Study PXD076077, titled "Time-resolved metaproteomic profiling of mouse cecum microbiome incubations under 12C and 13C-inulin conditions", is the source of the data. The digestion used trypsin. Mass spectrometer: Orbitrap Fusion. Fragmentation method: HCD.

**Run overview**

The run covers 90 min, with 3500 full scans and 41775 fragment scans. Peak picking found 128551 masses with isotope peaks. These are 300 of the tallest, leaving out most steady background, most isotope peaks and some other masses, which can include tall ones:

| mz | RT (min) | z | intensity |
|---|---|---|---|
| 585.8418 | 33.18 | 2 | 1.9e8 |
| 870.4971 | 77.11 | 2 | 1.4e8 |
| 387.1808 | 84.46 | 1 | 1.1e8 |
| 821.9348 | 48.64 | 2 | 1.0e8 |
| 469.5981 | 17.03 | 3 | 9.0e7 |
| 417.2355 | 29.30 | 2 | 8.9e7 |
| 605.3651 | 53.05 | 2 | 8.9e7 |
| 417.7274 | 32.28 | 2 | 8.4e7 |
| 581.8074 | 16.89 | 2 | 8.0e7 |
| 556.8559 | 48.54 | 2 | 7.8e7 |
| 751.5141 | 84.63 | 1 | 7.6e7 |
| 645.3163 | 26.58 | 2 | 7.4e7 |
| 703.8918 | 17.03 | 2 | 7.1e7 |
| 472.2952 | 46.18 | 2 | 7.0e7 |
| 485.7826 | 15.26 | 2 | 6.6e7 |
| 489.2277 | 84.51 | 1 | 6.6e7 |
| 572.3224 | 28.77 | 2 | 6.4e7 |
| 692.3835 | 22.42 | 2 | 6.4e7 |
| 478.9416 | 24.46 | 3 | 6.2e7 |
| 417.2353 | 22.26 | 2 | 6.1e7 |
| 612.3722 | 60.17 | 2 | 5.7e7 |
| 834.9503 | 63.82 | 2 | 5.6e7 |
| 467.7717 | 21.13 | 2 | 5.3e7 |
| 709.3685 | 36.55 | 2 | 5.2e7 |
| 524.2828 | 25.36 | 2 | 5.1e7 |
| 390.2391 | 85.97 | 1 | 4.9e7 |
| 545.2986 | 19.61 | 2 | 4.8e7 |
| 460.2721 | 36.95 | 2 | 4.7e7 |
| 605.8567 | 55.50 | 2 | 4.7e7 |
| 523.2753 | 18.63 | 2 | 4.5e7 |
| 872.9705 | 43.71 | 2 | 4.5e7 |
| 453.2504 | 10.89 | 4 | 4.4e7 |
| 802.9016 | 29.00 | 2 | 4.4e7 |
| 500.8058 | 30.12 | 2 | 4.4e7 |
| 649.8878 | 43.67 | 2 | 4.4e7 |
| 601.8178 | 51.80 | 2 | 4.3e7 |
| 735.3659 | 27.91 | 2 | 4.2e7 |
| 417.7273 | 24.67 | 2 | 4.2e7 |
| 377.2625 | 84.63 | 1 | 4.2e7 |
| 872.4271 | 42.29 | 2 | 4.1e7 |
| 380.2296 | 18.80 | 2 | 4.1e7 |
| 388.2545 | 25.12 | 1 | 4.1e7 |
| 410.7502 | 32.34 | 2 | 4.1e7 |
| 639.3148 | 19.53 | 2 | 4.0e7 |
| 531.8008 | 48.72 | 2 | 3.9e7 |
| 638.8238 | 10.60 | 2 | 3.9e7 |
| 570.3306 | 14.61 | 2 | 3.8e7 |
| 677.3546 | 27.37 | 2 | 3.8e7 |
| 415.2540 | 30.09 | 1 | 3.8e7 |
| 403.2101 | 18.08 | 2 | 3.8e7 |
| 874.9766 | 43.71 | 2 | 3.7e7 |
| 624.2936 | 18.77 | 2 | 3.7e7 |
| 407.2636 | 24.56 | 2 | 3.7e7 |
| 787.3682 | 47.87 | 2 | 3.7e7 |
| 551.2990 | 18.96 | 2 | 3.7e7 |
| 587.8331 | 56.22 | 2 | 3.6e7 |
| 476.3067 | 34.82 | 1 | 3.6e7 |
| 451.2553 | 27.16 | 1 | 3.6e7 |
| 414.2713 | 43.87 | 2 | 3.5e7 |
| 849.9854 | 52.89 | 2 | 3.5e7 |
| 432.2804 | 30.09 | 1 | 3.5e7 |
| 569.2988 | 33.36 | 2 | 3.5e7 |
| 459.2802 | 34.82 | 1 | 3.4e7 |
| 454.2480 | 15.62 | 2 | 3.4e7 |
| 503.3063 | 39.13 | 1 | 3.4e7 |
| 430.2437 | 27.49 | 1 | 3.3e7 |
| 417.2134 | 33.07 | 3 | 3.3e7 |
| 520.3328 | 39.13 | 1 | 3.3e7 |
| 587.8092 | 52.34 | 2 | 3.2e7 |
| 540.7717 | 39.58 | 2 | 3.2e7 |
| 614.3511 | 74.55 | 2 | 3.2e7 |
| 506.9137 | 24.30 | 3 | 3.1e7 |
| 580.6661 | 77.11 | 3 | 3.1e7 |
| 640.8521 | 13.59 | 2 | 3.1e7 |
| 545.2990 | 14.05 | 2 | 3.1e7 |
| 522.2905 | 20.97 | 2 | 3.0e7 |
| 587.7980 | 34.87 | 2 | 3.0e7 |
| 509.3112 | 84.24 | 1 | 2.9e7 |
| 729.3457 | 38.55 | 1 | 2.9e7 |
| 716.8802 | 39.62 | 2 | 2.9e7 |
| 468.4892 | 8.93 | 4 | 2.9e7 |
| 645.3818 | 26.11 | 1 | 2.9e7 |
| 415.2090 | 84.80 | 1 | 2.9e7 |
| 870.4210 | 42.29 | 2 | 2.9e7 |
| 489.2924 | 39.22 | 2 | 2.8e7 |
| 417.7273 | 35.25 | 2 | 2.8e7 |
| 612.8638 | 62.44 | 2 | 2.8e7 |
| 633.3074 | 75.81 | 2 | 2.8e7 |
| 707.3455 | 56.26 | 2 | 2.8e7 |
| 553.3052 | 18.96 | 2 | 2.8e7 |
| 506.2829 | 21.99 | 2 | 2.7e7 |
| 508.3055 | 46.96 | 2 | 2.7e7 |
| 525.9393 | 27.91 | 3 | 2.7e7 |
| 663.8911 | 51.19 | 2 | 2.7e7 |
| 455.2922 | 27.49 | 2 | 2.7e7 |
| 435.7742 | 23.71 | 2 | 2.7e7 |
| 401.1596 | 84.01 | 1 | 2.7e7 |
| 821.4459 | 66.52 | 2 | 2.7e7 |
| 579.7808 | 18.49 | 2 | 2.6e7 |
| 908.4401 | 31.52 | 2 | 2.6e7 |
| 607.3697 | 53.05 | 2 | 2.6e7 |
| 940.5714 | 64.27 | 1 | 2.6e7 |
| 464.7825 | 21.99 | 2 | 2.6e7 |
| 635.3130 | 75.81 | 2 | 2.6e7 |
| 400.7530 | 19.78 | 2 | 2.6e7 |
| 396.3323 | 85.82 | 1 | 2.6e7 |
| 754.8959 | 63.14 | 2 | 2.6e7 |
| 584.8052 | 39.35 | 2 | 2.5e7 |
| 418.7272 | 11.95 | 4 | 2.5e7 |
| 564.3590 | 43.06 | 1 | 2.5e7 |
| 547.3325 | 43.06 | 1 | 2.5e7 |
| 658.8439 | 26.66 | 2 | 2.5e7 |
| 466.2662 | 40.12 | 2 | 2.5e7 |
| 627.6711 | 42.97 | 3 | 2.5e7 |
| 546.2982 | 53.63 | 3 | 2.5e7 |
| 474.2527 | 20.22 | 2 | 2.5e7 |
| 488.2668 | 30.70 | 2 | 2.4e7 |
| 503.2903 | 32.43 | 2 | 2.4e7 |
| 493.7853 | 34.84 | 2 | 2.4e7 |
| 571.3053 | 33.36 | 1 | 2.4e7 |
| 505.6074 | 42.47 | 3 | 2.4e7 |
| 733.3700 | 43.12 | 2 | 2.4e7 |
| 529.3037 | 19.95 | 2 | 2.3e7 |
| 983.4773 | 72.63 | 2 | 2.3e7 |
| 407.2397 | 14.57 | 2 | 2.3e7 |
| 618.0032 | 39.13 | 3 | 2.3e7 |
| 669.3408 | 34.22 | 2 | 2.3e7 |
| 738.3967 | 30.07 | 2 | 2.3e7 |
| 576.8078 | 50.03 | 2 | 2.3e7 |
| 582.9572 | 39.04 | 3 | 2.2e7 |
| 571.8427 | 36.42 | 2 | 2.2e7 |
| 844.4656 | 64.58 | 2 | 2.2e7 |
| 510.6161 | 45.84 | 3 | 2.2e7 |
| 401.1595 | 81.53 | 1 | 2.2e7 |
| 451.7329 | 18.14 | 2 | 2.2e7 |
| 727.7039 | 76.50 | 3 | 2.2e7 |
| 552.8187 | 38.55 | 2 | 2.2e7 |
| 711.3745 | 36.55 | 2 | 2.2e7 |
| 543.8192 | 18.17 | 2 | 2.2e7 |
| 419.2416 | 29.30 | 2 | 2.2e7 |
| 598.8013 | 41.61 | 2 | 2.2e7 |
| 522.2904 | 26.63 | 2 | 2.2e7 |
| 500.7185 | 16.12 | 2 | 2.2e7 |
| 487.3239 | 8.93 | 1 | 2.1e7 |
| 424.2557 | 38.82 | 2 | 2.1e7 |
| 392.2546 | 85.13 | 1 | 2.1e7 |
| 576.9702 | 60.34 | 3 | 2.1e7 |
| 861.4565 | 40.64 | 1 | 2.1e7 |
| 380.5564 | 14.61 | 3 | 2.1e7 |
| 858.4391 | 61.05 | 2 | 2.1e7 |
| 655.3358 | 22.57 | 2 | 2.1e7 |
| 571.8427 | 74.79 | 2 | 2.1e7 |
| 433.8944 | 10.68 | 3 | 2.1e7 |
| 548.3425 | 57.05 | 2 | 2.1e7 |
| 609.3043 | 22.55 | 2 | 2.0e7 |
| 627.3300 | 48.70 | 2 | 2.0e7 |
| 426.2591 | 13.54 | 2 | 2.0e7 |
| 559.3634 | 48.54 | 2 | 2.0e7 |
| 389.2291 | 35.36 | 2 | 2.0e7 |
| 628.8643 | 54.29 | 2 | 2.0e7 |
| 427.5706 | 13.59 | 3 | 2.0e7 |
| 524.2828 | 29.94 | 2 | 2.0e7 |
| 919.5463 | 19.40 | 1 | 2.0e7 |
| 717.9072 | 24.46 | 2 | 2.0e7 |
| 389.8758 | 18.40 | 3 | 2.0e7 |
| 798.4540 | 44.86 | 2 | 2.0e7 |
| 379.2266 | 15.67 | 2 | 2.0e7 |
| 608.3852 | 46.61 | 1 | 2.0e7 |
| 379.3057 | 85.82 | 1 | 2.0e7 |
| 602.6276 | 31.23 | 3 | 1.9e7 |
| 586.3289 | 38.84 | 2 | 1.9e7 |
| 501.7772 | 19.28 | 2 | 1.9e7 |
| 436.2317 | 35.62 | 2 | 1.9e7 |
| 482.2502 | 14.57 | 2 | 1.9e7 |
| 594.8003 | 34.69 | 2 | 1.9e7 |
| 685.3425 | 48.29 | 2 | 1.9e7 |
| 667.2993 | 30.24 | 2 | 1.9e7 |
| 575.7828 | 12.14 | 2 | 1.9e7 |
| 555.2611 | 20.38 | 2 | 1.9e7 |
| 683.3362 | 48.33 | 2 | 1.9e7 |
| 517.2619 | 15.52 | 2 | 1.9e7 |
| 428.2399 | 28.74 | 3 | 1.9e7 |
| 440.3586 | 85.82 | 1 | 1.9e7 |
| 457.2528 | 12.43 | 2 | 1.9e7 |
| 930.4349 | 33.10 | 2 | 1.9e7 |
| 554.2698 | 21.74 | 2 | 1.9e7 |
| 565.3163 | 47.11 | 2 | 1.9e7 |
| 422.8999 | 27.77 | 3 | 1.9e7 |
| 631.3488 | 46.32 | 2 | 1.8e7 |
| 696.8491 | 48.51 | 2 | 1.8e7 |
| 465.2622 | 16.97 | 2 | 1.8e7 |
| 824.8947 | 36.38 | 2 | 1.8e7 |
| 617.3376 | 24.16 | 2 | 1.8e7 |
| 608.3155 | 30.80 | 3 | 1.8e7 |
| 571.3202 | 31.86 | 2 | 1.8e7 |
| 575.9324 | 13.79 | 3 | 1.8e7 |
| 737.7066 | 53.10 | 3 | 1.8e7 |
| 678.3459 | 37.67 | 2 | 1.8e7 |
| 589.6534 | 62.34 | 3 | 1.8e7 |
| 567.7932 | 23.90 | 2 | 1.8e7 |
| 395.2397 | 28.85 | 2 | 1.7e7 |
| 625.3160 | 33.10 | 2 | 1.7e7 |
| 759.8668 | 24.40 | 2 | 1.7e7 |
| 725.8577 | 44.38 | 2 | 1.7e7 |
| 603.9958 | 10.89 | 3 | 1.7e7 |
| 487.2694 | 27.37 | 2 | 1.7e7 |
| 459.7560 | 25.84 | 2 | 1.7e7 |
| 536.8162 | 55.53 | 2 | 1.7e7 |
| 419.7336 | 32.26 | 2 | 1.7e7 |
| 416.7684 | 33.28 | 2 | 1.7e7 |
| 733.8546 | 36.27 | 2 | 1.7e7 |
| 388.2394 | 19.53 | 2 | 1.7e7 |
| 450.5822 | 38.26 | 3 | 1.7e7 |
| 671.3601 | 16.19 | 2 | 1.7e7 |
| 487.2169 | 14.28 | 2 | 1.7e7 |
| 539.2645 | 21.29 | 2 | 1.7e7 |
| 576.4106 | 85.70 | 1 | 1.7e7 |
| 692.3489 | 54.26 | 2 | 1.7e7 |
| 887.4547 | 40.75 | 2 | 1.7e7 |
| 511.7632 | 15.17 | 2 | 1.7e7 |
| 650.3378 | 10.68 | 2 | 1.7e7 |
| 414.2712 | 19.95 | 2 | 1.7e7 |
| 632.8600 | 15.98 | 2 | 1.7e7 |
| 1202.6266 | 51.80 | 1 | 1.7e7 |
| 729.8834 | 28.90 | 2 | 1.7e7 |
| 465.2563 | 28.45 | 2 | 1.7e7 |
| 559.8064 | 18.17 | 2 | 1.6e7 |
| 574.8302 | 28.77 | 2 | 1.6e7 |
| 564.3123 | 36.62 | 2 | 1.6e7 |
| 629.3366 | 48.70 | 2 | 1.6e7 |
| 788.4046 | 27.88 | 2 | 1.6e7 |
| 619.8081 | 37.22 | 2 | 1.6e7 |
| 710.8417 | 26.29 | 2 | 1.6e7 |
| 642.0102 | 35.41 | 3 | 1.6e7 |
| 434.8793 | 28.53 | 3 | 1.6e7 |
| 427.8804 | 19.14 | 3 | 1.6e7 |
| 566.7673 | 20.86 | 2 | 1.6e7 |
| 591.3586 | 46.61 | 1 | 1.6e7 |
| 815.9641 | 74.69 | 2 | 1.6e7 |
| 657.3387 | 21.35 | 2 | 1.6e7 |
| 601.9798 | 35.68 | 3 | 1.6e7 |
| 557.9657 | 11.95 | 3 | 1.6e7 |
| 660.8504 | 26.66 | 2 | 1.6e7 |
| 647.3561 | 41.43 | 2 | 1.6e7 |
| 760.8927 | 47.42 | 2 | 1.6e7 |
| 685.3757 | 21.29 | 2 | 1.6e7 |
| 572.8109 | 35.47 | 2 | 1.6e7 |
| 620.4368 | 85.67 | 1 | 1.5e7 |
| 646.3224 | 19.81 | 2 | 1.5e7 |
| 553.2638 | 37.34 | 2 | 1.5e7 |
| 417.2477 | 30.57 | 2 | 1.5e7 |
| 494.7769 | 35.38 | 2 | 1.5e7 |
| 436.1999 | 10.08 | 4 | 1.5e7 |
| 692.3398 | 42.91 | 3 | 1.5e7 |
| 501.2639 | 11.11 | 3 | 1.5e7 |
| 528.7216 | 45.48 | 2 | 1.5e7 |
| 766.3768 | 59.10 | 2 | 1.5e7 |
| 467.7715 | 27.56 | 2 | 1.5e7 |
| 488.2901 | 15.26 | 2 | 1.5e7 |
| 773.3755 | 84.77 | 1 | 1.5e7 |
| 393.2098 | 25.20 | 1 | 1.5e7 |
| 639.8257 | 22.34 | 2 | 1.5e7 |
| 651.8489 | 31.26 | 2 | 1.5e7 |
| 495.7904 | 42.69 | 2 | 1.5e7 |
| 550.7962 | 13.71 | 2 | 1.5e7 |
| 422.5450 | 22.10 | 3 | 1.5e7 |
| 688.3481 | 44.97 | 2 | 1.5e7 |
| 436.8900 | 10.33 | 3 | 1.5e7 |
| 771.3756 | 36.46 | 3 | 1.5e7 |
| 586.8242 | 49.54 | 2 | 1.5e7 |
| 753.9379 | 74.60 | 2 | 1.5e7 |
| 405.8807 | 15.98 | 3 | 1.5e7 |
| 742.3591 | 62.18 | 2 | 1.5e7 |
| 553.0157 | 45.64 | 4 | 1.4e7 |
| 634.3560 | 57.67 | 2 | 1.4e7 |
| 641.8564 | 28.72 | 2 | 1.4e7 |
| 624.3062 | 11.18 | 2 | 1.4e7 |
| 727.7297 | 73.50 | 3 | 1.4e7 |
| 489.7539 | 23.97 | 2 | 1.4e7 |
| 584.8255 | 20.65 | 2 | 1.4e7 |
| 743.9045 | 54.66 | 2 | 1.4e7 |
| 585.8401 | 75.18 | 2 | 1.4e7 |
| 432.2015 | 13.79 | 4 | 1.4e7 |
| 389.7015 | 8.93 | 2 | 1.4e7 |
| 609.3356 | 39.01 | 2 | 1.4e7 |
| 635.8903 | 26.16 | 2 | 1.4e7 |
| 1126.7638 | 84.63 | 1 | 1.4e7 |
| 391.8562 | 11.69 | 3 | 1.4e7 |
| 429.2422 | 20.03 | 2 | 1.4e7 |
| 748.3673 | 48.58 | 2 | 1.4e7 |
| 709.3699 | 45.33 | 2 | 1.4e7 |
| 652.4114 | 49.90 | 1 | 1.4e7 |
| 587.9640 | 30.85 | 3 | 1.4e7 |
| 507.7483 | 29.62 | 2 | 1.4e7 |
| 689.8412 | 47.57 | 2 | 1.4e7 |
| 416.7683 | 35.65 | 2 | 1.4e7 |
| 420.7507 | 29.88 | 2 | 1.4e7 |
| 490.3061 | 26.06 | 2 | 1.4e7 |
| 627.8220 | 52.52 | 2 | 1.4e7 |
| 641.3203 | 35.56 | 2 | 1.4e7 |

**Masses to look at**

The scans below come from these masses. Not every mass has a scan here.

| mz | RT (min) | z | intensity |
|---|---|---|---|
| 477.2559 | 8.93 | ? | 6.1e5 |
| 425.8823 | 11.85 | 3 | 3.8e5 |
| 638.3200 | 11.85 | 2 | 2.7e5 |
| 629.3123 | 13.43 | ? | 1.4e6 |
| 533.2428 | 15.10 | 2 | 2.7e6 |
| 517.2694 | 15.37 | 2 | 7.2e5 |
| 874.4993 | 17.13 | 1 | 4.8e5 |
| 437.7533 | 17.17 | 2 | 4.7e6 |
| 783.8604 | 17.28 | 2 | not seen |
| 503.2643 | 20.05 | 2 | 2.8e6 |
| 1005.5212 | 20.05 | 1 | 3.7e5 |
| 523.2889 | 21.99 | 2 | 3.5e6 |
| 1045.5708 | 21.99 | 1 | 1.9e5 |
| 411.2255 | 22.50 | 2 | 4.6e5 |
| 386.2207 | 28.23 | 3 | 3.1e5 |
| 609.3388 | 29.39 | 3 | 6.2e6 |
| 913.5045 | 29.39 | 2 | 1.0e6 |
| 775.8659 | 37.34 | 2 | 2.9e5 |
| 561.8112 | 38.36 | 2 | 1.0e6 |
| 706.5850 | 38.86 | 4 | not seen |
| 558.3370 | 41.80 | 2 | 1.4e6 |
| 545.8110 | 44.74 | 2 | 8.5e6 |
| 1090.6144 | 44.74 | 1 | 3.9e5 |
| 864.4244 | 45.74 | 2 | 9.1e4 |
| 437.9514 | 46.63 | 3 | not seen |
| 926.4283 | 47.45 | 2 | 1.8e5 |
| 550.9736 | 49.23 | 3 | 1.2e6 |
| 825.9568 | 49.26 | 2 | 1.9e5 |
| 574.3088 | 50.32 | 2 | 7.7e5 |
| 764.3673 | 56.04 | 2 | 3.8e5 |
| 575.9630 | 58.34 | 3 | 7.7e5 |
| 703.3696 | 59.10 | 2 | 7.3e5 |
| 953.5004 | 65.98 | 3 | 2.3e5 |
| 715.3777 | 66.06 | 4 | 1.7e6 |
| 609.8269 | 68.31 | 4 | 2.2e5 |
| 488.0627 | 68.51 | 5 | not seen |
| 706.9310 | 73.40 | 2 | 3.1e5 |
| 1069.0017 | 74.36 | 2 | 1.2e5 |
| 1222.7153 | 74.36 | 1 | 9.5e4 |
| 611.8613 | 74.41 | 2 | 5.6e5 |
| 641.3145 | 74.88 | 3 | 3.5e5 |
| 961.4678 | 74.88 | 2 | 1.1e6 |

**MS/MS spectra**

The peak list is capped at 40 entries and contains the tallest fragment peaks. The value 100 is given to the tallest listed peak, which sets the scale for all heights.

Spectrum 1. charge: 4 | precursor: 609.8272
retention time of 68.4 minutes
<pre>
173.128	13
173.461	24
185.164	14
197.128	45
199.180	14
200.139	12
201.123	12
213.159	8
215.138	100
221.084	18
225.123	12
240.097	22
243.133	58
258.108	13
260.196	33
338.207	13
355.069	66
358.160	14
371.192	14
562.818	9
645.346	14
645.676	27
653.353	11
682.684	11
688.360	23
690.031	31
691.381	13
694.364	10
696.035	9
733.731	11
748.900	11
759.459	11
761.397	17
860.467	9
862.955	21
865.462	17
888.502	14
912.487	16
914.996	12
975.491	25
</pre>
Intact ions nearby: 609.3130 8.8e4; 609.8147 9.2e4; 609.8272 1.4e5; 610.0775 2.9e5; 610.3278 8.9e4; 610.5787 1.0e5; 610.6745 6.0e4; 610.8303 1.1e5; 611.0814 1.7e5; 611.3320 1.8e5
Best hit: ELLEQVDIDKEVHELKEELK
How sure: 0.99
Next best: none
Matched peaks: {"a2+": 215.138, "b2+": 243.133, "y2+": 260.196, "y14++": 862.955, "y15++": 912.487, "y7+": 888.502, "internal LEQ": 371.192, "b3-H2O+": 338.207, "y11++": 691.381, "b2-H2O+": 225.123, "y12++": 748.900, "y6+": 759.459, "y17+++": 694.364, "y9++": 562.818}

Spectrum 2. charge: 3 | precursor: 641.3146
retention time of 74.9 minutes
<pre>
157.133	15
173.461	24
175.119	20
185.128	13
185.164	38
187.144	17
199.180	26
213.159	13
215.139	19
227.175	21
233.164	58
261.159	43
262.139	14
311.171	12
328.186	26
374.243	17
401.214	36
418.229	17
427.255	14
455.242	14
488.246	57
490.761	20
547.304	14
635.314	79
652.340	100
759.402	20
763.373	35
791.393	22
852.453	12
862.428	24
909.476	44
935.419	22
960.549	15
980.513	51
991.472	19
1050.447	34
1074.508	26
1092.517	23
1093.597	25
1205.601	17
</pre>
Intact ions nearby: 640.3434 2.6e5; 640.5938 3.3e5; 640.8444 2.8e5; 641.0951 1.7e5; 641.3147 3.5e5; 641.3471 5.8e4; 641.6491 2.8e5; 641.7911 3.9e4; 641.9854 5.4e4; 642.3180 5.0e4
Best hit: VVDIFNALDGDGAFSPER
How sure: 0.99
Next best: none
Matched peaks: {"y5+": 635.314, "y4+": 488.246, "y3+": 401.214, "y7+": 763.373, "y10+": 1050.447, "internal VDI": 328.186, "y9+": 935.419, "y1+": 175.119, "b7+": 759.402, "b4+": 427.255}

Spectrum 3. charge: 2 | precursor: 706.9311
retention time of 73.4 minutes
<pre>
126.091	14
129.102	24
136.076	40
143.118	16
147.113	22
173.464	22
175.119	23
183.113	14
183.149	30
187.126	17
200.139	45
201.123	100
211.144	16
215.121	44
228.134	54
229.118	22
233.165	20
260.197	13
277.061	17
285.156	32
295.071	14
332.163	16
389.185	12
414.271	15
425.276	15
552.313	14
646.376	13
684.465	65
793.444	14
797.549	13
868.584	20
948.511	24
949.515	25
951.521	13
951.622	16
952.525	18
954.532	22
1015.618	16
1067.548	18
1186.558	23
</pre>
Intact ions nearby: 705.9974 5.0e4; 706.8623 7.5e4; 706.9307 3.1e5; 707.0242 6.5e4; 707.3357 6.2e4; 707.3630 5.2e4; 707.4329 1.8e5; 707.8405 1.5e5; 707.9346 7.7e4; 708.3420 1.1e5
Best hit: NLGIM[Oxidation]AIPTLLIK
How sure: 0.99
Next best: none
Matched peaks: {"y6+": 684.465, "b2+": 228.134, "a2+": 200.139, "b3+": 285.156, "y1-H2O+": 129.102, "y1+": 147.113, "y8+": 868.584, "y9-CH4SO+": 951.622, "y9+": 1015.618, "internal IM[Oxidation]A": 332.163, "internal IPTL": 425.276, "b6-CH4SO+": 552.313, "y2+": 260.197, "y7+": 797.549, "internal GIM[Oxidation]A": 389.185}

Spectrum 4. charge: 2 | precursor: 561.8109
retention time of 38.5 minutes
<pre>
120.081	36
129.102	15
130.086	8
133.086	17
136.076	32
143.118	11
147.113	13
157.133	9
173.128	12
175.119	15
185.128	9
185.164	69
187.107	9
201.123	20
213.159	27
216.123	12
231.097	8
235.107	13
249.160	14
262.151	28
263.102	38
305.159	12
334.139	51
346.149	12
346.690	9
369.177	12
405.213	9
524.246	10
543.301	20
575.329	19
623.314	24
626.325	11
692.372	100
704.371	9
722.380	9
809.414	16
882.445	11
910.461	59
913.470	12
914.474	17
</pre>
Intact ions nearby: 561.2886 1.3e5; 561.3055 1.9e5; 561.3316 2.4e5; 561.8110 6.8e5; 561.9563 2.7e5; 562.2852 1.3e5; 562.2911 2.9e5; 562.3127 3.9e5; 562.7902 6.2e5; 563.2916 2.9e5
Best hit: VITSVVFDSR
How sure: 0.98
Next best: none
Matched peaks: {"a2+": 185.164, "y8+": 910.461, "imm(F)": 120.081, "y2+": 262.151, "b2+": 213.159, "y5+": 623.314, "y7+": 809.414, "y1+": 175.119, "y4+": 524.246, "y7++": 405.213, "y6+": 722.380, "y6-H2O+": 704.371}

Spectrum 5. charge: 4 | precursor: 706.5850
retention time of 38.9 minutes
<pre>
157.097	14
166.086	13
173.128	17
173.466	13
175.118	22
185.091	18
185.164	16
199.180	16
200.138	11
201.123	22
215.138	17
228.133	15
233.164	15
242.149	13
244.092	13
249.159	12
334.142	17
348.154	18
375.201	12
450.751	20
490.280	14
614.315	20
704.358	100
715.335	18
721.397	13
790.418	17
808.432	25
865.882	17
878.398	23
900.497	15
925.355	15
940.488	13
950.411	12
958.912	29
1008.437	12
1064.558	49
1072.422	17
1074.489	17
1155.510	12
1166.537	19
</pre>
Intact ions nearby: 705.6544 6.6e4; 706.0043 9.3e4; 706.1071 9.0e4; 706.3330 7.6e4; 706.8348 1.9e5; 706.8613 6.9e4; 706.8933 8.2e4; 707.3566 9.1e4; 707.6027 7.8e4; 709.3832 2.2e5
Best hit: IGATHAGISVGEDGATHQC[Carbamidomethyl]NEDIALMR
How sure: 0.90
Next best: none
Matched peaks: {"y17++": 958.912, "b9+": 808.432, "y1+": 175.118, "y15++": 865.882, "b9-H2O+": 790.418, "y4+": 490.280, "b8+": 721.397, "b3+": 242.149, "internal DGA": 244.092, "y18++": 1008.437}

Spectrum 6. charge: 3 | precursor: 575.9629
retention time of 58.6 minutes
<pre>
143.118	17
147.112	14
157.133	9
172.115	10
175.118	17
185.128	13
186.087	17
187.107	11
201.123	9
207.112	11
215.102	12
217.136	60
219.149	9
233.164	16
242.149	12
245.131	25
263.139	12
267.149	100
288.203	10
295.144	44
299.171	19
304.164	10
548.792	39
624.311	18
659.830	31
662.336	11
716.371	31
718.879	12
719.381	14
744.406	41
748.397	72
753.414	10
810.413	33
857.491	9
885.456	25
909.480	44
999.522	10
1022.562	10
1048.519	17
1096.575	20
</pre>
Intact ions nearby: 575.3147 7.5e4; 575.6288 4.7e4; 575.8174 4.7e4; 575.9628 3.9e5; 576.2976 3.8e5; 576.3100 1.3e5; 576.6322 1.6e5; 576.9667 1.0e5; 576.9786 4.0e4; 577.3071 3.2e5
Best hit: FFIAAQYHPEFLSR
How sure: 0.99
Next best: none
Matched peaks: {"a2+": 267.149, "y6+": 748.397, "b2+": 295.144, "y12++": 716.371, "y11++": 659.830, "y7+": 885.456, "y10++": 624.311, "y8+": 1048.519, "y1+": 175.118}

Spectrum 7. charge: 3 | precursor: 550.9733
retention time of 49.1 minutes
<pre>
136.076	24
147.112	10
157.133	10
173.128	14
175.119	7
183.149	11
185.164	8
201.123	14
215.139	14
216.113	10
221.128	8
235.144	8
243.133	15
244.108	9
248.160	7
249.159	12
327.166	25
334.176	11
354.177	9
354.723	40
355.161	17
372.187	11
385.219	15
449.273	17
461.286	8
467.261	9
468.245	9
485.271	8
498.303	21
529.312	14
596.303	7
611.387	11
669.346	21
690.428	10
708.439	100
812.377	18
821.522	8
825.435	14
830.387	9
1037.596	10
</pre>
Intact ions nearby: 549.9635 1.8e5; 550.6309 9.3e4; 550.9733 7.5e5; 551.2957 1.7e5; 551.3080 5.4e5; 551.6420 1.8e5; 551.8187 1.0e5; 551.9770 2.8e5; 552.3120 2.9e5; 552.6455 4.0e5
Best hit: QSGVIETDLPILHTK
How sure: 0.99
Next best: none
Matched peaks: {"y6+": 708.439, "y6++": 354.723, "y4+": 498.303, "b8-H2O+": 812.377, "b4-NH3+": 355.161, "internal IE": 243.133, "y3+": 385.219, "internal IE-CO": 215.139, "y5+": 611.387, "b4+": 372.187, "y6-H2O+": 690.428, "y9+": 1037.596, "y1+": 147.112, "b5-H2O+": 467.261, "b5-NH3+": 468.245, "b8+": 830.387, "b4-H2O+": 354.177, "y7+": 821.522, "internal PILH": 461.286, "b5+": 485.271, "b6-H2O+": 596.303, "y2+": 248.160}

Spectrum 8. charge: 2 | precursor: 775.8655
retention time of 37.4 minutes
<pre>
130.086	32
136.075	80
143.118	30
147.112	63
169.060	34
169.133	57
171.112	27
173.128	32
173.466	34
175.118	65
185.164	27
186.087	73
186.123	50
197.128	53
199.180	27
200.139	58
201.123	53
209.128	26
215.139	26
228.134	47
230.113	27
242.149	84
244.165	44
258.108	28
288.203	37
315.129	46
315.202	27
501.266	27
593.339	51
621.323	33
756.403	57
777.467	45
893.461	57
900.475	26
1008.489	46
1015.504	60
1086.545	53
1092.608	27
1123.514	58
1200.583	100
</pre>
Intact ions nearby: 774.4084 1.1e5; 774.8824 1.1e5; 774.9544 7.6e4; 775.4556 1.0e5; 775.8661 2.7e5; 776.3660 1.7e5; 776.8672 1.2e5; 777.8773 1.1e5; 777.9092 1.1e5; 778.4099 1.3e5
Best hit: GQELDDHYFGTIR
How sure: 0.99
Next best: none
Matched peaks: {"imm(Y)": 136.075, "b2+": 186.087, "y1+": 175.118, "y9+": 1123.514, "y7+": 893.461, "y6+": 756.403, "y5+": 593.339, "y8+": 1008.489, "b3+": 315.129, "y2+": 288.203, "b2-NH3+": 169.060}

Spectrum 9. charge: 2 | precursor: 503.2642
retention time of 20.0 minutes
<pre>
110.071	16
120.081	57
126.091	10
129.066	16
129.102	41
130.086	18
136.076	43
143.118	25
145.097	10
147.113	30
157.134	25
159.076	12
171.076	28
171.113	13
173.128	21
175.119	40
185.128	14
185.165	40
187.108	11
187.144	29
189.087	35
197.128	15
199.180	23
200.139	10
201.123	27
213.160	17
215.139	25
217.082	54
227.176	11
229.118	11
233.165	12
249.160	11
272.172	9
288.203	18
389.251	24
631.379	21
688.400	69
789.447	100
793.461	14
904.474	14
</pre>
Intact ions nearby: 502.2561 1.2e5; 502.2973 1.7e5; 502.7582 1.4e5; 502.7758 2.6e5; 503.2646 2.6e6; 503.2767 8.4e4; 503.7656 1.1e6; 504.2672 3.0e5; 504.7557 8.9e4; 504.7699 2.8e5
Best hit: TDTGELTIR
How sure: 0.99
Next best: none
Matched peaks: {"y7+": 789.447, "y6+": 688.400, "b2+": 217.082, "y1+": 175.119, "a2+": 189.087, "y3+": 389.251, "y5+": 631.379, "y2+": 288.203, "y8+": 904.474}

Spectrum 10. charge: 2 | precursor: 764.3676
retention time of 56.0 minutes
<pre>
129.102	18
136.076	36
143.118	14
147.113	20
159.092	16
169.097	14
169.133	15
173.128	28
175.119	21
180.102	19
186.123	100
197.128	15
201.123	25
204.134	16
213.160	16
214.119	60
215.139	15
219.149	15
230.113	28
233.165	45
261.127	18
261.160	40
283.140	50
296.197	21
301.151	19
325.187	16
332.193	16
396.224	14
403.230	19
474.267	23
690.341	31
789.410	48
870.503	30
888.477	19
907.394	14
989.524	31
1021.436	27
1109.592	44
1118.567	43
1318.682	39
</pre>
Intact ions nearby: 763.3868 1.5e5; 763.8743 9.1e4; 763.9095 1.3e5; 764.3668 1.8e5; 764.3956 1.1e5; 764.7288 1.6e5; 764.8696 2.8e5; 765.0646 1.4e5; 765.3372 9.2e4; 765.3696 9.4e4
Best hit: IFFVNGLC[Carbamidomethyl]DESAR
How sure: 0.90
Next best: none
Matched peaks: {"a2+": 233.165, "b2+": 261.160, "y9+": 1021.436, "y1+": 175.119, "y8+": 907.394}

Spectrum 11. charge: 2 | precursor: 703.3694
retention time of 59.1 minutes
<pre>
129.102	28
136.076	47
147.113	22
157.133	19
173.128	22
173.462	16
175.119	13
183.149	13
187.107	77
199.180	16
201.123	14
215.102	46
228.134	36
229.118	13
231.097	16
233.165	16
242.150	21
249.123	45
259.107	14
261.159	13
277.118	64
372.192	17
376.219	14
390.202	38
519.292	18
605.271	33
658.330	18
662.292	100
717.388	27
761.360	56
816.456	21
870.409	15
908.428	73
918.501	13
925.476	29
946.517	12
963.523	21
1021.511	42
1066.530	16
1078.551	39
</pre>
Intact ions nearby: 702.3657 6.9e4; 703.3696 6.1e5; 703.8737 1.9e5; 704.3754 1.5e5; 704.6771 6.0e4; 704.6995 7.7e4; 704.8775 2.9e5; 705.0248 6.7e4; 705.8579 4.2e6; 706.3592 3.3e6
Best hit: not identified

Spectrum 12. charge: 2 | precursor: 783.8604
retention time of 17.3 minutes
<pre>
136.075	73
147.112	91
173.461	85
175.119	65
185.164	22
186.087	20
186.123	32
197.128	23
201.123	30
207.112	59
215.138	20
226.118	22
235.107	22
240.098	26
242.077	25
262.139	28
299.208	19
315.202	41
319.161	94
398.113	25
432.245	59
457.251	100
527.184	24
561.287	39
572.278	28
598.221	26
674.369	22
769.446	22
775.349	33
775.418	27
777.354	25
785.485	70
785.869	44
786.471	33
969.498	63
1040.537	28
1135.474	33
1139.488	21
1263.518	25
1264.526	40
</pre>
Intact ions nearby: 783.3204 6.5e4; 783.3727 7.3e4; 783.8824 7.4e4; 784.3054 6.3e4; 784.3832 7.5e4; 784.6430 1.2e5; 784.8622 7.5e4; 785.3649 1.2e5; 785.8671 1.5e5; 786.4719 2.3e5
Best hit: SN[Ammonia-loss]GGNNAGHTIEIGDK
How sure: 0.55
Next best: SNGGN[Ammonia-loss]NAGHTIEIGDK (prob. 0.10); SNGGNN[Ammonia-loss]AGHTIEIGDK (prob. 0.10)
Same sequence; the site is what is uncertain.
Matched peaks (first sequence): {"y3+": 319.161, "y1+": 147.112, "y9+": 969.498, "y4+": 432.245, "y5+": 561.287, "precursor-NH3++": 775.349, "b12+": 1135.474, "y2+": 262.139, "y10+": 1040.537, "y7+": 775.418, "b7+": 598.221, "b3+": 242.077, "b6+": 527.184, "y6+": 674.369}

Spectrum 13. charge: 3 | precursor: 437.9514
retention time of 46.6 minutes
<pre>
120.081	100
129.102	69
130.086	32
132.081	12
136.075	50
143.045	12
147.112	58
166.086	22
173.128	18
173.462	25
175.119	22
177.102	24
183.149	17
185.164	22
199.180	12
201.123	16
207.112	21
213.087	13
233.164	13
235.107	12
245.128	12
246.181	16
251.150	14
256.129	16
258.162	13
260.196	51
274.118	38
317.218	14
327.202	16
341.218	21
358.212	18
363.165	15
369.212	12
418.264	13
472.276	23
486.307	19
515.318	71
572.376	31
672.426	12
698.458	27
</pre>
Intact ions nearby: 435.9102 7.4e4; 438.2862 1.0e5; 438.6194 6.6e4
Best hit: VLKPFLVPTGIK
How sure: 0.99
Next best: none
Matched peaks: {"imm(F)": 120.081, "y5+": 515.318, "y1-H2O+": 129.102, "y1+": 147.112, "y2+": 260.196, "y1-NH3+": 130.086, "b6+": 698.458, "a2+": 185.164, "b6-NH3++": 341.218, "internal LKPF": 486.307, "internal PFL": 358.212, "y4-NH3++": 201.123, "internal PTG": 256.129, "y3+": 317.218, "y5++": 258.162, "y4+": 418.264, "internal PF": 245.128, "internal PTGI": 369.212}

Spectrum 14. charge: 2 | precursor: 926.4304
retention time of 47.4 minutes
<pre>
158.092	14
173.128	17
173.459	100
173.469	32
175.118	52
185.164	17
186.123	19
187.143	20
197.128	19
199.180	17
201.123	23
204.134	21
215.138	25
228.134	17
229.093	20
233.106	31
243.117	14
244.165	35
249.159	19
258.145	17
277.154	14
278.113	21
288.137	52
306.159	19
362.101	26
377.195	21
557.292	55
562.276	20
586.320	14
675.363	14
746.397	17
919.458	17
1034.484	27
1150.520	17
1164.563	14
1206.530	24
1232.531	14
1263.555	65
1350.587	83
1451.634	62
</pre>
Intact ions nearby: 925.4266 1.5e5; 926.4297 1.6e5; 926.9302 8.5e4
Best hit: VGMLTSGGDC[Carbamidomethyl]QALNAAMR
How sure: 0.99
Next best: none
Matched peaks: {"y13+": 1350.587, "y12+": 1263.555, "y14+": 1451.634, "y1+": 175.118, "b3+": 288.137, "y9+": 1034.484, "internal LT": 215.138, "y11+": 1206.530, "y3+": 377.195, "internal LT-CO": 187.143, "y5+": 562.276, "internal LT-H2O": 197.128, "y2+": 306.159, "y7+": 746.397, "internal LN": 228.134, "y6+": 675.363, "y1-NH3+": 158.092}

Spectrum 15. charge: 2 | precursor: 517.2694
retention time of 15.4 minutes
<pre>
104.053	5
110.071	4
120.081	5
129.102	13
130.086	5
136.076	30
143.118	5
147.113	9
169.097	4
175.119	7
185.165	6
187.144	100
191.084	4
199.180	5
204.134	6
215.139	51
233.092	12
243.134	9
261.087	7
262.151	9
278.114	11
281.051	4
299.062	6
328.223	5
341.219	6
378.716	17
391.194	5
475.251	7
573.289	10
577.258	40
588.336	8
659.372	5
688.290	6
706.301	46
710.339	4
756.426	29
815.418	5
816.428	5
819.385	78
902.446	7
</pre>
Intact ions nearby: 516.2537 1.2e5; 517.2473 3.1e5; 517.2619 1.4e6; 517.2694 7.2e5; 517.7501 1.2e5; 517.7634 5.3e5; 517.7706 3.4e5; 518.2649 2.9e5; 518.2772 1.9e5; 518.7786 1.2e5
Best hit: no reliable match
Several fragments fit a peptide of similar m/z: TLLEGEESR/2 at m/z 517.26, with y1+ 175.119, b2+ 215.139, y2+ 262.151, b3+ 328.223, y3+ 391.194, y5+ 577.258, y6+ 706.301, y7+ 819.385

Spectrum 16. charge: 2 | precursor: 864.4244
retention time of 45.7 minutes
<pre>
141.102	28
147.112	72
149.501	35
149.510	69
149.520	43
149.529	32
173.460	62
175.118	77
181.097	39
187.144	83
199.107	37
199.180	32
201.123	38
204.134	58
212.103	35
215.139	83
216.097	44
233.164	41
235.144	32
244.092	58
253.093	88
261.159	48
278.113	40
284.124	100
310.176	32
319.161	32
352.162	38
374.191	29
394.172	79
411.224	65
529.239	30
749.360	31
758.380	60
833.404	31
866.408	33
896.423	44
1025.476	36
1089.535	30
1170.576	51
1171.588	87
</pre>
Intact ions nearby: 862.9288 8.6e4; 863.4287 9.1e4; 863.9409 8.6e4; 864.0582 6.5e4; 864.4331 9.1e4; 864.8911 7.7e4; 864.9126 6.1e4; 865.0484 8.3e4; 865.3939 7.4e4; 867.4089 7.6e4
Best hit: HDVTQ[Deamidated]SDLFATVTYK at M+2
How sure: 0.65
Next best: none
Matched peaks: {"b2+": 253.093, "y1+": 147.112, "y3+": 411.224, "b3+": 352.162, "y2+": 310.176}

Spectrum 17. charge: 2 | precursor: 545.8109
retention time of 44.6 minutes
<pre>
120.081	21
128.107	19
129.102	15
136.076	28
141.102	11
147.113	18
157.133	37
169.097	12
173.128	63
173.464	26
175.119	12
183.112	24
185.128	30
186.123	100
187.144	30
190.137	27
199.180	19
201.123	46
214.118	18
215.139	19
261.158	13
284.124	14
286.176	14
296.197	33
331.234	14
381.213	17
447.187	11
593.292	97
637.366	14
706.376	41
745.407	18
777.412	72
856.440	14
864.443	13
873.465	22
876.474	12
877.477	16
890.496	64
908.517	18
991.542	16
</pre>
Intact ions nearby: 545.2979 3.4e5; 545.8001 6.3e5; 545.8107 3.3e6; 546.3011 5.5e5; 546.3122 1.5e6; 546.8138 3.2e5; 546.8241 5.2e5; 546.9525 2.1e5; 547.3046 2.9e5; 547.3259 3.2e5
Best hit: VTLALPDAYK
How sure: 0.99
Next best: none
Matched peaks: {"y5+": 593.292, "y7+": 777.412, "y8+": 890.496, "a2+": 173.128, "b2+": 201.123, "y6+": 706.376, "internal LA-CO": 157.133, "b3-H2O+": 296.197, "internal TL-CO": 187.144, "internal LA": 185.128, "imm(Y)": 136.076, "b2-H2O+": 183.112, "y8-NH3+": 873.465, "internal TL": 215.139, "y1+": 147.113, "y3+": 381.213, "y9+": 991.542, "y1-H2O+": 129.102, "internal TLA": 286.176, "internal PDA": 284.124, "internal PDAY": 447.187}

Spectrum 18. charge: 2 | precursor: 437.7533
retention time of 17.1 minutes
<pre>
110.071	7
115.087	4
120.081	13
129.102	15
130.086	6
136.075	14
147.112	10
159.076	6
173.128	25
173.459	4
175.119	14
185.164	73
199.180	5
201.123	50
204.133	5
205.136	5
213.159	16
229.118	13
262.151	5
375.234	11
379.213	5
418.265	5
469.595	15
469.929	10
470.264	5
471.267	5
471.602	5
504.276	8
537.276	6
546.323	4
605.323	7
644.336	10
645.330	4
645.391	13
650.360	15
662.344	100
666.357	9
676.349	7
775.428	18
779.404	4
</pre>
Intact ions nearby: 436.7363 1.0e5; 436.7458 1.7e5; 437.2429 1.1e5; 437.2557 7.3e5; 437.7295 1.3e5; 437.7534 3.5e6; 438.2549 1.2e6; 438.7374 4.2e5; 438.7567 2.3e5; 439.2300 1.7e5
Best hit: VLGTELSR
How sure: 0.99
Next best: none
Matched peaks: {"y6+": 662.344, "a2+": 185.164, "internal LS": 201.123, "internal LS-CO": 173.128, "y7+": 775.428, "b2+": 213.159, "y1+": 175.119, "y3+": 375.234, "y6-H2O+": 644.336, "y4+": 504.276, "y5+": 605.323, "internal GT": 159.076, "y7-H2O++": 379.213, "y2+": 262.151}

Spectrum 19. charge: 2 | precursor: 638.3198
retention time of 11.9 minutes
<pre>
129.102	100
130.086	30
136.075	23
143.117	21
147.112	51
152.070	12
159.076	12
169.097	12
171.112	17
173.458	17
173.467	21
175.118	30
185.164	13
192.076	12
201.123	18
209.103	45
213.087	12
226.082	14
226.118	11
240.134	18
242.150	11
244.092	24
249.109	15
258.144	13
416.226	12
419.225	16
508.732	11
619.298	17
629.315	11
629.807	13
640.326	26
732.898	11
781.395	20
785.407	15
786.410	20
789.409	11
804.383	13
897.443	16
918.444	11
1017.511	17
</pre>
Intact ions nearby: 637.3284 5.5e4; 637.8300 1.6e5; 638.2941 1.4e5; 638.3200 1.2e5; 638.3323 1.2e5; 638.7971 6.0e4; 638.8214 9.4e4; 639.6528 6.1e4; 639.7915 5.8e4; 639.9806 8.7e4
Best hit: TGEHSFVVTGNK
How sure: 0.90
Next best: none
Matched peaks: {"y1-H2O+": 129.102, "y1+": 147.112, "y1-NH3+": 130.086, "y4+": 419.225, "precursor-NH3++": 629.807, "b2+": 159.076, "precursor-H2O++": 629.315}

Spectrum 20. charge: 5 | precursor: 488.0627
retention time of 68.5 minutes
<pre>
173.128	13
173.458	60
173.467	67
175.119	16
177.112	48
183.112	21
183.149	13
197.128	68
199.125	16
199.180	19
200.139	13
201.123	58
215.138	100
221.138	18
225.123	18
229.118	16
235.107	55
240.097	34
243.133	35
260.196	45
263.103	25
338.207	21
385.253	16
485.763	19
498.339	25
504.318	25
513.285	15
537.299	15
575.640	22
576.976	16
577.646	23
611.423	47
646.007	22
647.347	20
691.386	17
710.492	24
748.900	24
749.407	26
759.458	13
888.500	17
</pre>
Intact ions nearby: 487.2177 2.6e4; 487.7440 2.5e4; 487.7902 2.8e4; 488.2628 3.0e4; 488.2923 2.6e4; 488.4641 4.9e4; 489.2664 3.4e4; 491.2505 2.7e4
Same neutral mass as scan 1, at another charge and at about the same time. The peaks in common include scan 1's b2+, y2+, y6+, y7+, y11++ and y12++.
Best hit: ELLEQVDIDKEVHELKEELK
How sure: 0.90
Next best: none
Matched peaks: {"a2+": 215.138, "y2+": 260.196, "b2+": 243.133, "y12++ 13C": 749.407, "y12++": 748.900, "y14+++": 575.640, "b3-H2O+": 338.207, "b2-H2O+": 225.123, "y11++": 691.386, "y7+": 888.500, "y13+++": 537.299, "y8++": 513.285, "y6+": 759.458}

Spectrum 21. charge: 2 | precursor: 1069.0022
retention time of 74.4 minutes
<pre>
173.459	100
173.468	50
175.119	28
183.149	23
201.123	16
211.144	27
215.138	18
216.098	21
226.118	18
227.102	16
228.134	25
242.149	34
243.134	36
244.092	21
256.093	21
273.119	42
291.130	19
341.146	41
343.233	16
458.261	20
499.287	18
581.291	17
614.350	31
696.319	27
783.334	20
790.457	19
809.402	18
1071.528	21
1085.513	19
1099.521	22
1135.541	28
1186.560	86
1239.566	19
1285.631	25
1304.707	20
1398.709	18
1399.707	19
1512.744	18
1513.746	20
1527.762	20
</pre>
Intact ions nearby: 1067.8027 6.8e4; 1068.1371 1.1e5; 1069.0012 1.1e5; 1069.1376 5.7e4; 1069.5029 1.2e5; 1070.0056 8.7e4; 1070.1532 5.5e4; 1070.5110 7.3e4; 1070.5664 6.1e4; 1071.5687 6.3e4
Best hit: ELLNEYEFPGDDTPIIQGS
How sure: 0.90
Next best: none
Matched peaks: {"y3-H2O+": 273.119, "b2+": 243.134, "y6+": 614.350, "y11+": 1099.521, "y3+": 291.130, "y5-H2O+": 499.287, "a2+": 215.138, "b5-H2O+": 581.291}

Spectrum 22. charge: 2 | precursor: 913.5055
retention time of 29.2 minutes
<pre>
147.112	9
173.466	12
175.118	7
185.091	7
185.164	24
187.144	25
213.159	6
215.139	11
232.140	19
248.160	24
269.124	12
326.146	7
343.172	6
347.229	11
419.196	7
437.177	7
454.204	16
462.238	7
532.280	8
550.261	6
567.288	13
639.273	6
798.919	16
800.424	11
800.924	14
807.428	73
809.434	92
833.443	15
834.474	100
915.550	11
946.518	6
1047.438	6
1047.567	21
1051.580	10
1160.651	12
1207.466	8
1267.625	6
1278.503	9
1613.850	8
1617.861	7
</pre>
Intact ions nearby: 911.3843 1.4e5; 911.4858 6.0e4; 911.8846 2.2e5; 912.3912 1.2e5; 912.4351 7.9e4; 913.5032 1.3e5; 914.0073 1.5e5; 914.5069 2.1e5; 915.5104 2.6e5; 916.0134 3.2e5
Best hit: LVPGNGQITINKEDVTK
How sure: 0.99
Next best: none
Matched peaks: {"y15++": 807.428, "a2+": 185.164, "y2+": 248.160, "y9+": 1047.567, "internal PGNGQ": 454.204, "y15-NH3++": 798.919, "y7+": 833.443, "internal PGNGQI": 567.288, "y10+": 1160.651, "internal PGN": 269.124, "y3+": 347.229, "y1+": 147.112, "y15+": 1613.850, "internal PGNG": 326.146, "y8+": 946.518, "b2+": 213.159}

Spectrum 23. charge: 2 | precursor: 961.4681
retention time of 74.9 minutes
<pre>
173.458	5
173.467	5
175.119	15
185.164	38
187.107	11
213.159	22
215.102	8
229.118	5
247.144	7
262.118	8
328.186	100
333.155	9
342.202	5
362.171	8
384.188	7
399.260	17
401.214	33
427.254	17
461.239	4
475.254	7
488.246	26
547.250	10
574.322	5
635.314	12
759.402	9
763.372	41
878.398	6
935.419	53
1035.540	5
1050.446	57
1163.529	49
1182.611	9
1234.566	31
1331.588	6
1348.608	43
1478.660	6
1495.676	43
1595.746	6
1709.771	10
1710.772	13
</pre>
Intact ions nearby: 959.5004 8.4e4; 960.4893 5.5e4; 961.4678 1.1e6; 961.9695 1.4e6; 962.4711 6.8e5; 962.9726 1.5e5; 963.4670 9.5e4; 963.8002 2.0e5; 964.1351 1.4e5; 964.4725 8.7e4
Same neutral mass as scan 2, in a different charge state and at about the same time. Shared peaks include that scan's b7+, y1+, y3+, y4+, y5+, y7+, y9+ and y10+.
Best hit: VVDIFNALDGDGAFSPER
How sure: 0.99
Next best: none
Matched peaks: {"internal VDI": 328.186, "y10+": 1050.446, "y9+": 935.419, "y11+": 1163.529, "y13+": 1348.608, "y14+": 1495.676, "y7+": 763.372, "y3+": 401.214, "y12+": 1234.566, "y4+": 488.246, "a4+": 399.260, "b4+": 427.254, "y1+": 175.119, "y5+": 635.314, "internal VD-CO": 187.107, "internal FNA": 333.155, "b7+": 759.402, "internal FN": 262.118, "internal VD": 215.102, "internal VDIF": 475.254, "y3-NH3+": 384.188, "y8+": 878.398, "y13-NH3+": 1331.588, "y14-NH3+": 1478.660, "internal DI": 229.118, "b5+": 574.322}

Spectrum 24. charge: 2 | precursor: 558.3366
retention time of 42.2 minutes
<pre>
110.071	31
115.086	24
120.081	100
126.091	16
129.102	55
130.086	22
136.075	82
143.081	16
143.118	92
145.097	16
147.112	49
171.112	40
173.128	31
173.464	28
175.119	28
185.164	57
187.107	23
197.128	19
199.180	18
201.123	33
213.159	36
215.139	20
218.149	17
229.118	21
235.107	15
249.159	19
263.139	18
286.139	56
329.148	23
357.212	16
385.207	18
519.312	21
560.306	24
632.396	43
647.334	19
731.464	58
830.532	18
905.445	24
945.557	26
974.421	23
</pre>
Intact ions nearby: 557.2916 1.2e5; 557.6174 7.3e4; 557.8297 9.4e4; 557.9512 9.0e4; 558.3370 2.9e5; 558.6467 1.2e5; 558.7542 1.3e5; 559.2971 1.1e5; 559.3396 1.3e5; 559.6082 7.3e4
Best hit: GLDVVIVTTAK
How sure: 0.99
Next best: none
Matched peaks: {"a2+": 143.118, "y7+": 731.464, "b3+": 286.139, "y1-H2O+": 129.102, "y1+": 147.112, "y6+": 632.396, "b2+": 171.112, "y2-NH3+": 201.123, "y9+": 945.557, "y1-NH3+": 130.086, "y5+": 519.312, "y8+": 830.532, "b4+": 385.207, "y2+": 218.149, "a4+": 357.212}

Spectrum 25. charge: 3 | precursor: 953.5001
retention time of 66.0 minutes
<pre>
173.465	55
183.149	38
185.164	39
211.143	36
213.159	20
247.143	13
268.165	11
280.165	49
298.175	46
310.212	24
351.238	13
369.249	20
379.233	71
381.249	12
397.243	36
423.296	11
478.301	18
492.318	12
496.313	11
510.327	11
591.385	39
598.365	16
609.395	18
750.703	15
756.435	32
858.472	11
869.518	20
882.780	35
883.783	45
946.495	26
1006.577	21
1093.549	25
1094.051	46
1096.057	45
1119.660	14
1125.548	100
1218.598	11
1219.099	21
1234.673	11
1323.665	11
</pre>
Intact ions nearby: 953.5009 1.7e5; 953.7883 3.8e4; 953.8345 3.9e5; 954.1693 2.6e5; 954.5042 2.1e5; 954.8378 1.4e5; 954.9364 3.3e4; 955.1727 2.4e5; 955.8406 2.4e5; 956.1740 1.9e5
Best hit: VLPLSVPM[Oxidation]DGEYGLHDIHIGTPAVVGR
How sure: 0.45
Next best: VLPLSVPM[Oxidation]DGEYGLHDLHIGTPAVVGR (prob. 0.45)
I/L variants: identical fragment masses.
Matched peaks (first sequence): {"y21++": 1125.548, "internal PLS-H2O": 280.165, "y21-CH4SO++ 13C": 1094.051, "internal PLS": 298.175, "b6-H2O+": 591.385, "a2+": 185.164, "internal PLSV": 397.243, "y25+++": 882.780, "y8+": 756.435, "y21-CH4SO++": 1093.549, "b3+": 310.212, "y10+": 1006.577, "y23++ 13C": 1219.099, "y9+": 869.518, "b2+": 213.159, "b6+": 609.395, "y6+": 598.365, "y11+": 1119.660, "b5-H2O+": 492.318, "internal PAV": 268.165, "b4+": 423.296, "b5+": 510.327, "y25++": 1323.665, "y23++": 1218.598}

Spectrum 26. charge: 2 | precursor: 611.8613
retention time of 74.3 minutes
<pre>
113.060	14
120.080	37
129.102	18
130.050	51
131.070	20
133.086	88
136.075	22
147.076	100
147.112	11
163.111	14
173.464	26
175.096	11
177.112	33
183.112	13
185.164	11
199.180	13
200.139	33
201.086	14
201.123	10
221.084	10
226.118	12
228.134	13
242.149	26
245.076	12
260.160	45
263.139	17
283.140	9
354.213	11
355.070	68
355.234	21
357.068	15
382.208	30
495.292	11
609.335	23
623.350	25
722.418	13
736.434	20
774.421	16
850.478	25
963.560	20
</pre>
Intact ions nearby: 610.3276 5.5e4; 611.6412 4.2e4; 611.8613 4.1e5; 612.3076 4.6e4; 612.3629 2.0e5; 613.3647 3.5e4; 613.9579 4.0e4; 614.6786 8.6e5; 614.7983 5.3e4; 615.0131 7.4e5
Best hit: QVPQGVLQLLQ
How sure: 0.95
Next best: none
Matched peaks: {"y1+": 147.076, "y1-NH3+": 130.050, "y2+": 260.160, "a2+": 200.139, "internal VPQG": 382.208, "y2-H2O+": 242.149, "internal PQGVLQ": 623.350, "b8+": 850.478, "b6+": 609.335, "y3-H2O+": 355.234, "b9+": 963.560, "b7+": 722.418, "b2+": 228.134, "internal PQGVL": 495.292, "internal PQG": 283.140}

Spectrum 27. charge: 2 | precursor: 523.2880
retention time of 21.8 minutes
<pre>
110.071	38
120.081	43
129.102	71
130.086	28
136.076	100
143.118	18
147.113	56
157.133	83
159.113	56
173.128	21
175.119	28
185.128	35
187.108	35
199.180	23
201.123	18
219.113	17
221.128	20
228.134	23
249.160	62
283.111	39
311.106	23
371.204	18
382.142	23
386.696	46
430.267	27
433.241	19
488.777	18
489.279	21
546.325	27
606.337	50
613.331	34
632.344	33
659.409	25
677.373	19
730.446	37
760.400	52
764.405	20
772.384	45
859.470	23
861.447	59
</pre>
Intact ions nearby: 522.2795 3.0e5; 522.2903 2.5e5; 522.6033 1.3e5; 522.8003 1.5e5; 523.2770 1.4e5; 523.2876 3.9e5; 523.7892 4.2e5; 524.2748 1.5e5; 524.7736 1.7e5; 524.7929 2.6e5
Best hit: ALTFLEHSK
How sure: 0.99
Next best: none
Matched peaks: {"a2+": 157.133, "y1-H2O+": 129.102, "y7+": 861.447, "y1+": 147.113, "y6+": 760.400, "imm(F)": 120.081, "imm(H)": 110.071, "b2+": 185.128, "y5+": 613.331, "y1-NH3+": 130.086, "b5+": 546.325, "b4+": 433.241, "y3+": 371.204}

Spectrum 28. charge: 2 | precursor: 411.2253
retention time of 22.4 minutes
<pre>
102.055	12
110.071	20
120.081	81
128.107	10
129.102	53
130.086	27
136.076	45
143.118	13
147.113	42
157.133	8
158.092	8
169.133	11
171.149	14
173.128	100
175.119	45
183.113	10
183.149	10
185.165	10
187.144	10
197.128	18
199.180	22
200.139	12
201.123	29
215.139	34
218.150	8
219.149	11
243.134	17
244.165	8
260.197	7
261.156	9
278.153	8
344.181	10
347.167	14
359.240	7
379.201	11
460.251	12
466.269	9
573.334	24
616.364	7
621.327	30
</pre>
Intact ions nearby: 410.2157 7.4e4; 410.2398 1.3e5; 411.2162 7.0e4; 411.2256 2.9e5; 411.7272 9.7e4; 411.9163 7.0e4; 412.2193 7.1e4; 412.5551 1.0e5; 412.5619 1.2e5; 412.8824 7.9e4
Best hit: SIIETMK
How sure: 0.30
Next best: SLLETMK (prob. 0.30)
I/L variants: identical fragment masses.
Matched peaks (first sequence): {"a2+": 173.128, "y1-H2O+": 129.102, "y1+": 147.113, "y5+": 621.327, "b2+": 201.123, "y1-NH3+": 130.086, "imm(E)": 102.055, "y3+": 379.201, "internal IET": 344.181, "b2-H2O+": 183.113, "y2+": 278.153}

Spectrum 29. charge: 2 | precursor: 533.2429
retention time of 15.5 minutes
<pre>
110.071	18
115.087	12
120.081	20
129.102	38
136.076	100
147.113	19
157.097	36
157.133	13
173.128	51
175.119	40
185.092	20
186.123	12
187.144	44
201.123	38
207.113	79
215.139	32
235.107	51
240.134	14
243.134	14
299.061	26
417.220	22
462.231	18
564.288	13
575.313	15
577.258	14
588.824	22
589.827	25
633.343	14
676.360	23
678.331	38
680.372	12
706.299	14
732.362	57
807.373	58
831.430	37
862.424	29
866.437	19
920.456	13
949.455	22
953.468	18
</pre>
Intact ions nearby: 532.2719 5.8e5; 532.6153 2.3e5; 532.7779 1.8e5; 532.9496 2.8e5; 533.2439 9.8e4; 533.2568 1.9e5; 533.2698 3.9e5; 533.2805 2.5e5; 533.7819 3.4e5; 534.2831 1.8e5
Best hit: not identified

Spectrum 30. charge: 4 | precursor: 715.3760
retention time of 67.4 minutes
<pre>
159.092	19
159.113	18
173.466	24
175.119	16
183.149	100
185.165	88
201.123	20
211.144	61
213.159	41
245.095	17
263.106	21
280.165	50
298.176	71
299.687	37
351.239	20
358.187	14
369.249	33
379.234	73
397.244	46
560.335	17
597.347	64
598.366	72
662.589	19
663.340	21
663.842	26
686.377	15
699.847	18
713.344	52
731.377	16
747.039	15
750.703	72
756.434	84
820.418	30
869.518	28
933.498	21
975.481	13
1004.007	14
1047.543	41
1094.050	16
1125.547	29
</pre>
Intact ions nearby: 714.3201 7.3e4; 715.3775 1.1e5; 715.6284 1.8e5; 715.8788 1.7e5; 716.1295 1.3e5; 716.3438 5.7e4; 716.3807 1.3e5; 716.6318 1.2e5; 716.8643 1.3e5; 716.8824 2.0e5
Best hit: VLPLSVPM[Oxidation]DGEYGLHDIHIGTPAVVGR
How sure: 0.45
Next best: VLPLSVPM[Oxidation]DGEYGLHDLHIGTPAVVGR (prob. 0.45)
I/L variants: identical fragment masses.
Matched peaks (first sequence): {"a2+": 185.165, "y8+": 756.434, "y6+": 598.366, "y21+++": 750.703, "internal PLS": 298.176, "internal PLS-H2O": 280.165, "internal PLSV": 397.244, "b2+": 213.159, "y6++": 299.687, "y21++": 1125.547, "y9+": 869.518, "y11++": 560.335, "y1+": 175.119, "y13++": 686.377}

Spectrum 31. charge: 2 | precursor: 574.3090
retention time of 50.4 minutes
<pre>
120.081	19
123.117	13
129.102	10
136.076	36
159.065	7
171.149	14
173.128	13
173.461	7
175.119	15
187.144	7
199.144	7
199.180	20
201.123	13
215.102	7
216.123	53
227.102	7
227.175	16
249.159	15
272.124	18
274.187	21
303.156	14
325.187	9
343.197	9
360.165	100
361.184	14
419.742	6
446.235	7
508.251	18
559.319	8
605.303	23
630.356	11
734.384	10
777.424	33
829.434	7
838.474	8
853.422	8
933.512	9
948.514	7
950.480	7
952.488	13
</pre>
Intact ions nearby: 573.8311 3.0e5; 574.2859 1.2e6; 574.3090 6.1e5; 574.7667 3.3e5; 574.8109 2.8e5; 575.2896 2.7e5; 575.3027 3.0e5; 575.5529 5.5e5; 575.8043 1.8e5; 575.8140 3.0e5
Best hit: VDGVFALGDVR
How sure: 0.99
Next best: none
Matched peaks: {"y7+": 777.424, "y2+": 274.187, "imm(F)": 120.081, "b3+": 272.124, "y1+": 175.119, "y6+": 630.356, "y9+": 933.512, "y5+": 559.319, "b2+": 215.102, "y4+": 446.235}

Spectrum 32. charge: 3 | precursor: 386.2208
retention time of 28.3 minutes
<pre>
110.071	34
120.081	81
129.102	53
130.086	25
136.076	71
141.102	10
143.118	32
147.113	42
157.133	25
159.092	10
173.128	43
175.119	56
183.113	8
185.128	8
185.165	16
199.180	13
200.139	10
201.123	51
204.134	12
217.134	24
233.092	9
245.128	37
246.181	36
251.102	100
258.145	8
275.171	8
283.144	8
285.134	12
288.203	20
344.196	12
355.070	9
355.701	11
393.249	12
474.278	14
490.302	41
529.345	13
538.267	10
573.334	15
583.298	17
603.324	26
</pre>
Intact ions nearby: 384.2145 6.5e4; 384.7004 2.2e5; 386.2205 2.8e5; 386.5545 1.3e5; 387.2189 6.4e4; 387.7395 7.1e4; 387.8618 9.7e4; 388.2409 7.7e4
Best hit: VSIFHALNQK
How sure: 0.90
Next best: none
Matched peaks: {"imm(F)": 120.081, "y1-H2O+": 129.102, "y1+": 147.113, "imm(H)": 110.071, "y1-NH3+": 130.086, "y5+": 573.334, "y6++": 355.701, "y2+": 275.171, "y2-NH3+": 258.145}

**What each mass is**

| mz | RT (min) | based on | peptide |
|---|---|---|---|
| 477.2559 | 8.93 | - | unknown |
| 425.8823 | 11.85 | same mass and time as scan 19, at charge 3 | TGEHSFVVTGNK |
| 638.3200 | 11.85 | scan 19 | TGEHSFVVTGNK |
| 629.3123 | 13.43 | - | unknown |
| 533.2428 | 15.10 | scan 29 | unknown |
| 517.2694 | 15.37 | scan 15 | unknown |
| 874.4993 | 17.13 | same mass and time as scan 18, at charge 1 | VLGTELSR |
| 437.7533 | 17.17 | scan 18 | VLGTELSR |
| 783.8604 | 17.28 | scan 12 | SN[Ammonia-loss]GGNNAGHTIEIGDK (uncertain) |
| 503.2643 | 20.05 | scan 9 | TDTGELTIR |
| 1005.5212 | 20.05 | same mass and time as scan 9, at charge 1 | TDTGELTIR |
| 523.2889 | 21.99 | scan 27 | ALTFLEHSK |
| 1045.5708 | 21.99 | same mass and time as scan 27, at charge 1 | ALTFLEHSK |
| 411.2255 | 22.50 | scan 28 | SIIETMK (only a guess) |
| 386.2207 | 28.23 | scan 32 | VSIFHALNQK |
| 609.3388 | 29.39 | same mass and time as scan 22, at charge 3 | LVPGNGQITINKEDVTK |
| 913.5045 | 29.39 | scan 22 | LVPGNGQITINKEDVTK |
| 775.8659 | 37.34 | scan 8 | GQELDDHYFGTIR |
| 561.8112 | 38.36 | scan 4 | VITSVVFDSR |
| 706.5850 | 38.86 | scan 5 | IGATHAGISVGEDGATHQC[Carbamidomethyl]NEDIALMR |
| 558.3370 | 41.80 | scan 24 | GLDVVIVTTAK |
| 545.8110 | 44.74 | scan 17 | VTLALPDAYK |
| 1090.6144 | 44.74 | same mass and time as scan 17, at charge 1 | VTLALPDAYK |
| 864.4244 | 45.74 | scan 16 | HDVTQ[Deamidated]SDLFATVTYK at M+2 (uncertain) |
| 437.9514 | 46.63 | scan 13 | VLKPFLVPTGIK |
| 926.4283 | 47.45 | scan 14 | VGMLTSGGDC[Carbamidomethyl]QALNAAMR |
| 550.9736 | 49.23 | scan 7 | QSGVIETDLPILHTK |
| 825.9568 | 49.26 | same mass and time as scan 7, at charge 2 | QSGVIETDLPILHTK |
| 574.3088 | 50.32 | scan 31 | VDGVFALGDVR |
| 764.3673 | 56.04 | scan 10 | IFFVNGLC[Carbamidomethyl]DESAR |
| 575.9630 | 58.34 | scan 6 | FFIAAQYHPEFLSR |
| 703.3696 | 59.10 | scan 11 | unknown |
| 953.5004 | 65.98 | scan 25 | VLPLSVPM[Oxidation]DGEYGLHDIHIGTPAVVGR (I or L uncertain) |
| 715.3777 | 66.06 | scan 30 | VLPLSVPM[Oxidation]DGEYGLHDIHIGTPAVVGR (I or L uncertain) |
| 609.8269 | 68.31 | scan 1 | ELLEQVDIDKEVHELKEELK |
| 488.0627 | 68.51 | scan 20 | ELLEQVDIDKEVHELKEELK |
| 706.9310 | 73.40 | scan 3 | NLGIM[Oxidation]AIPTLLIK |
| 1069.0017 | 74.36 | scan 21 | ELLNEYEFPGDDTPIIQGS |
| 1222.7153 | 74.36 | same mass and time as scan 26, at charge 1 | QVPQGVLQLLQ |
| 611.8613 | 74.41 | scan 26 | QVPQGVLQLLQ |
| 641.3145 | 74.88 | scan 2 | VVDIFNALDGDGAFSPER |
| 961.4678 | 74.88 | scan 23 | VVDIFNALDGDGAFSPER |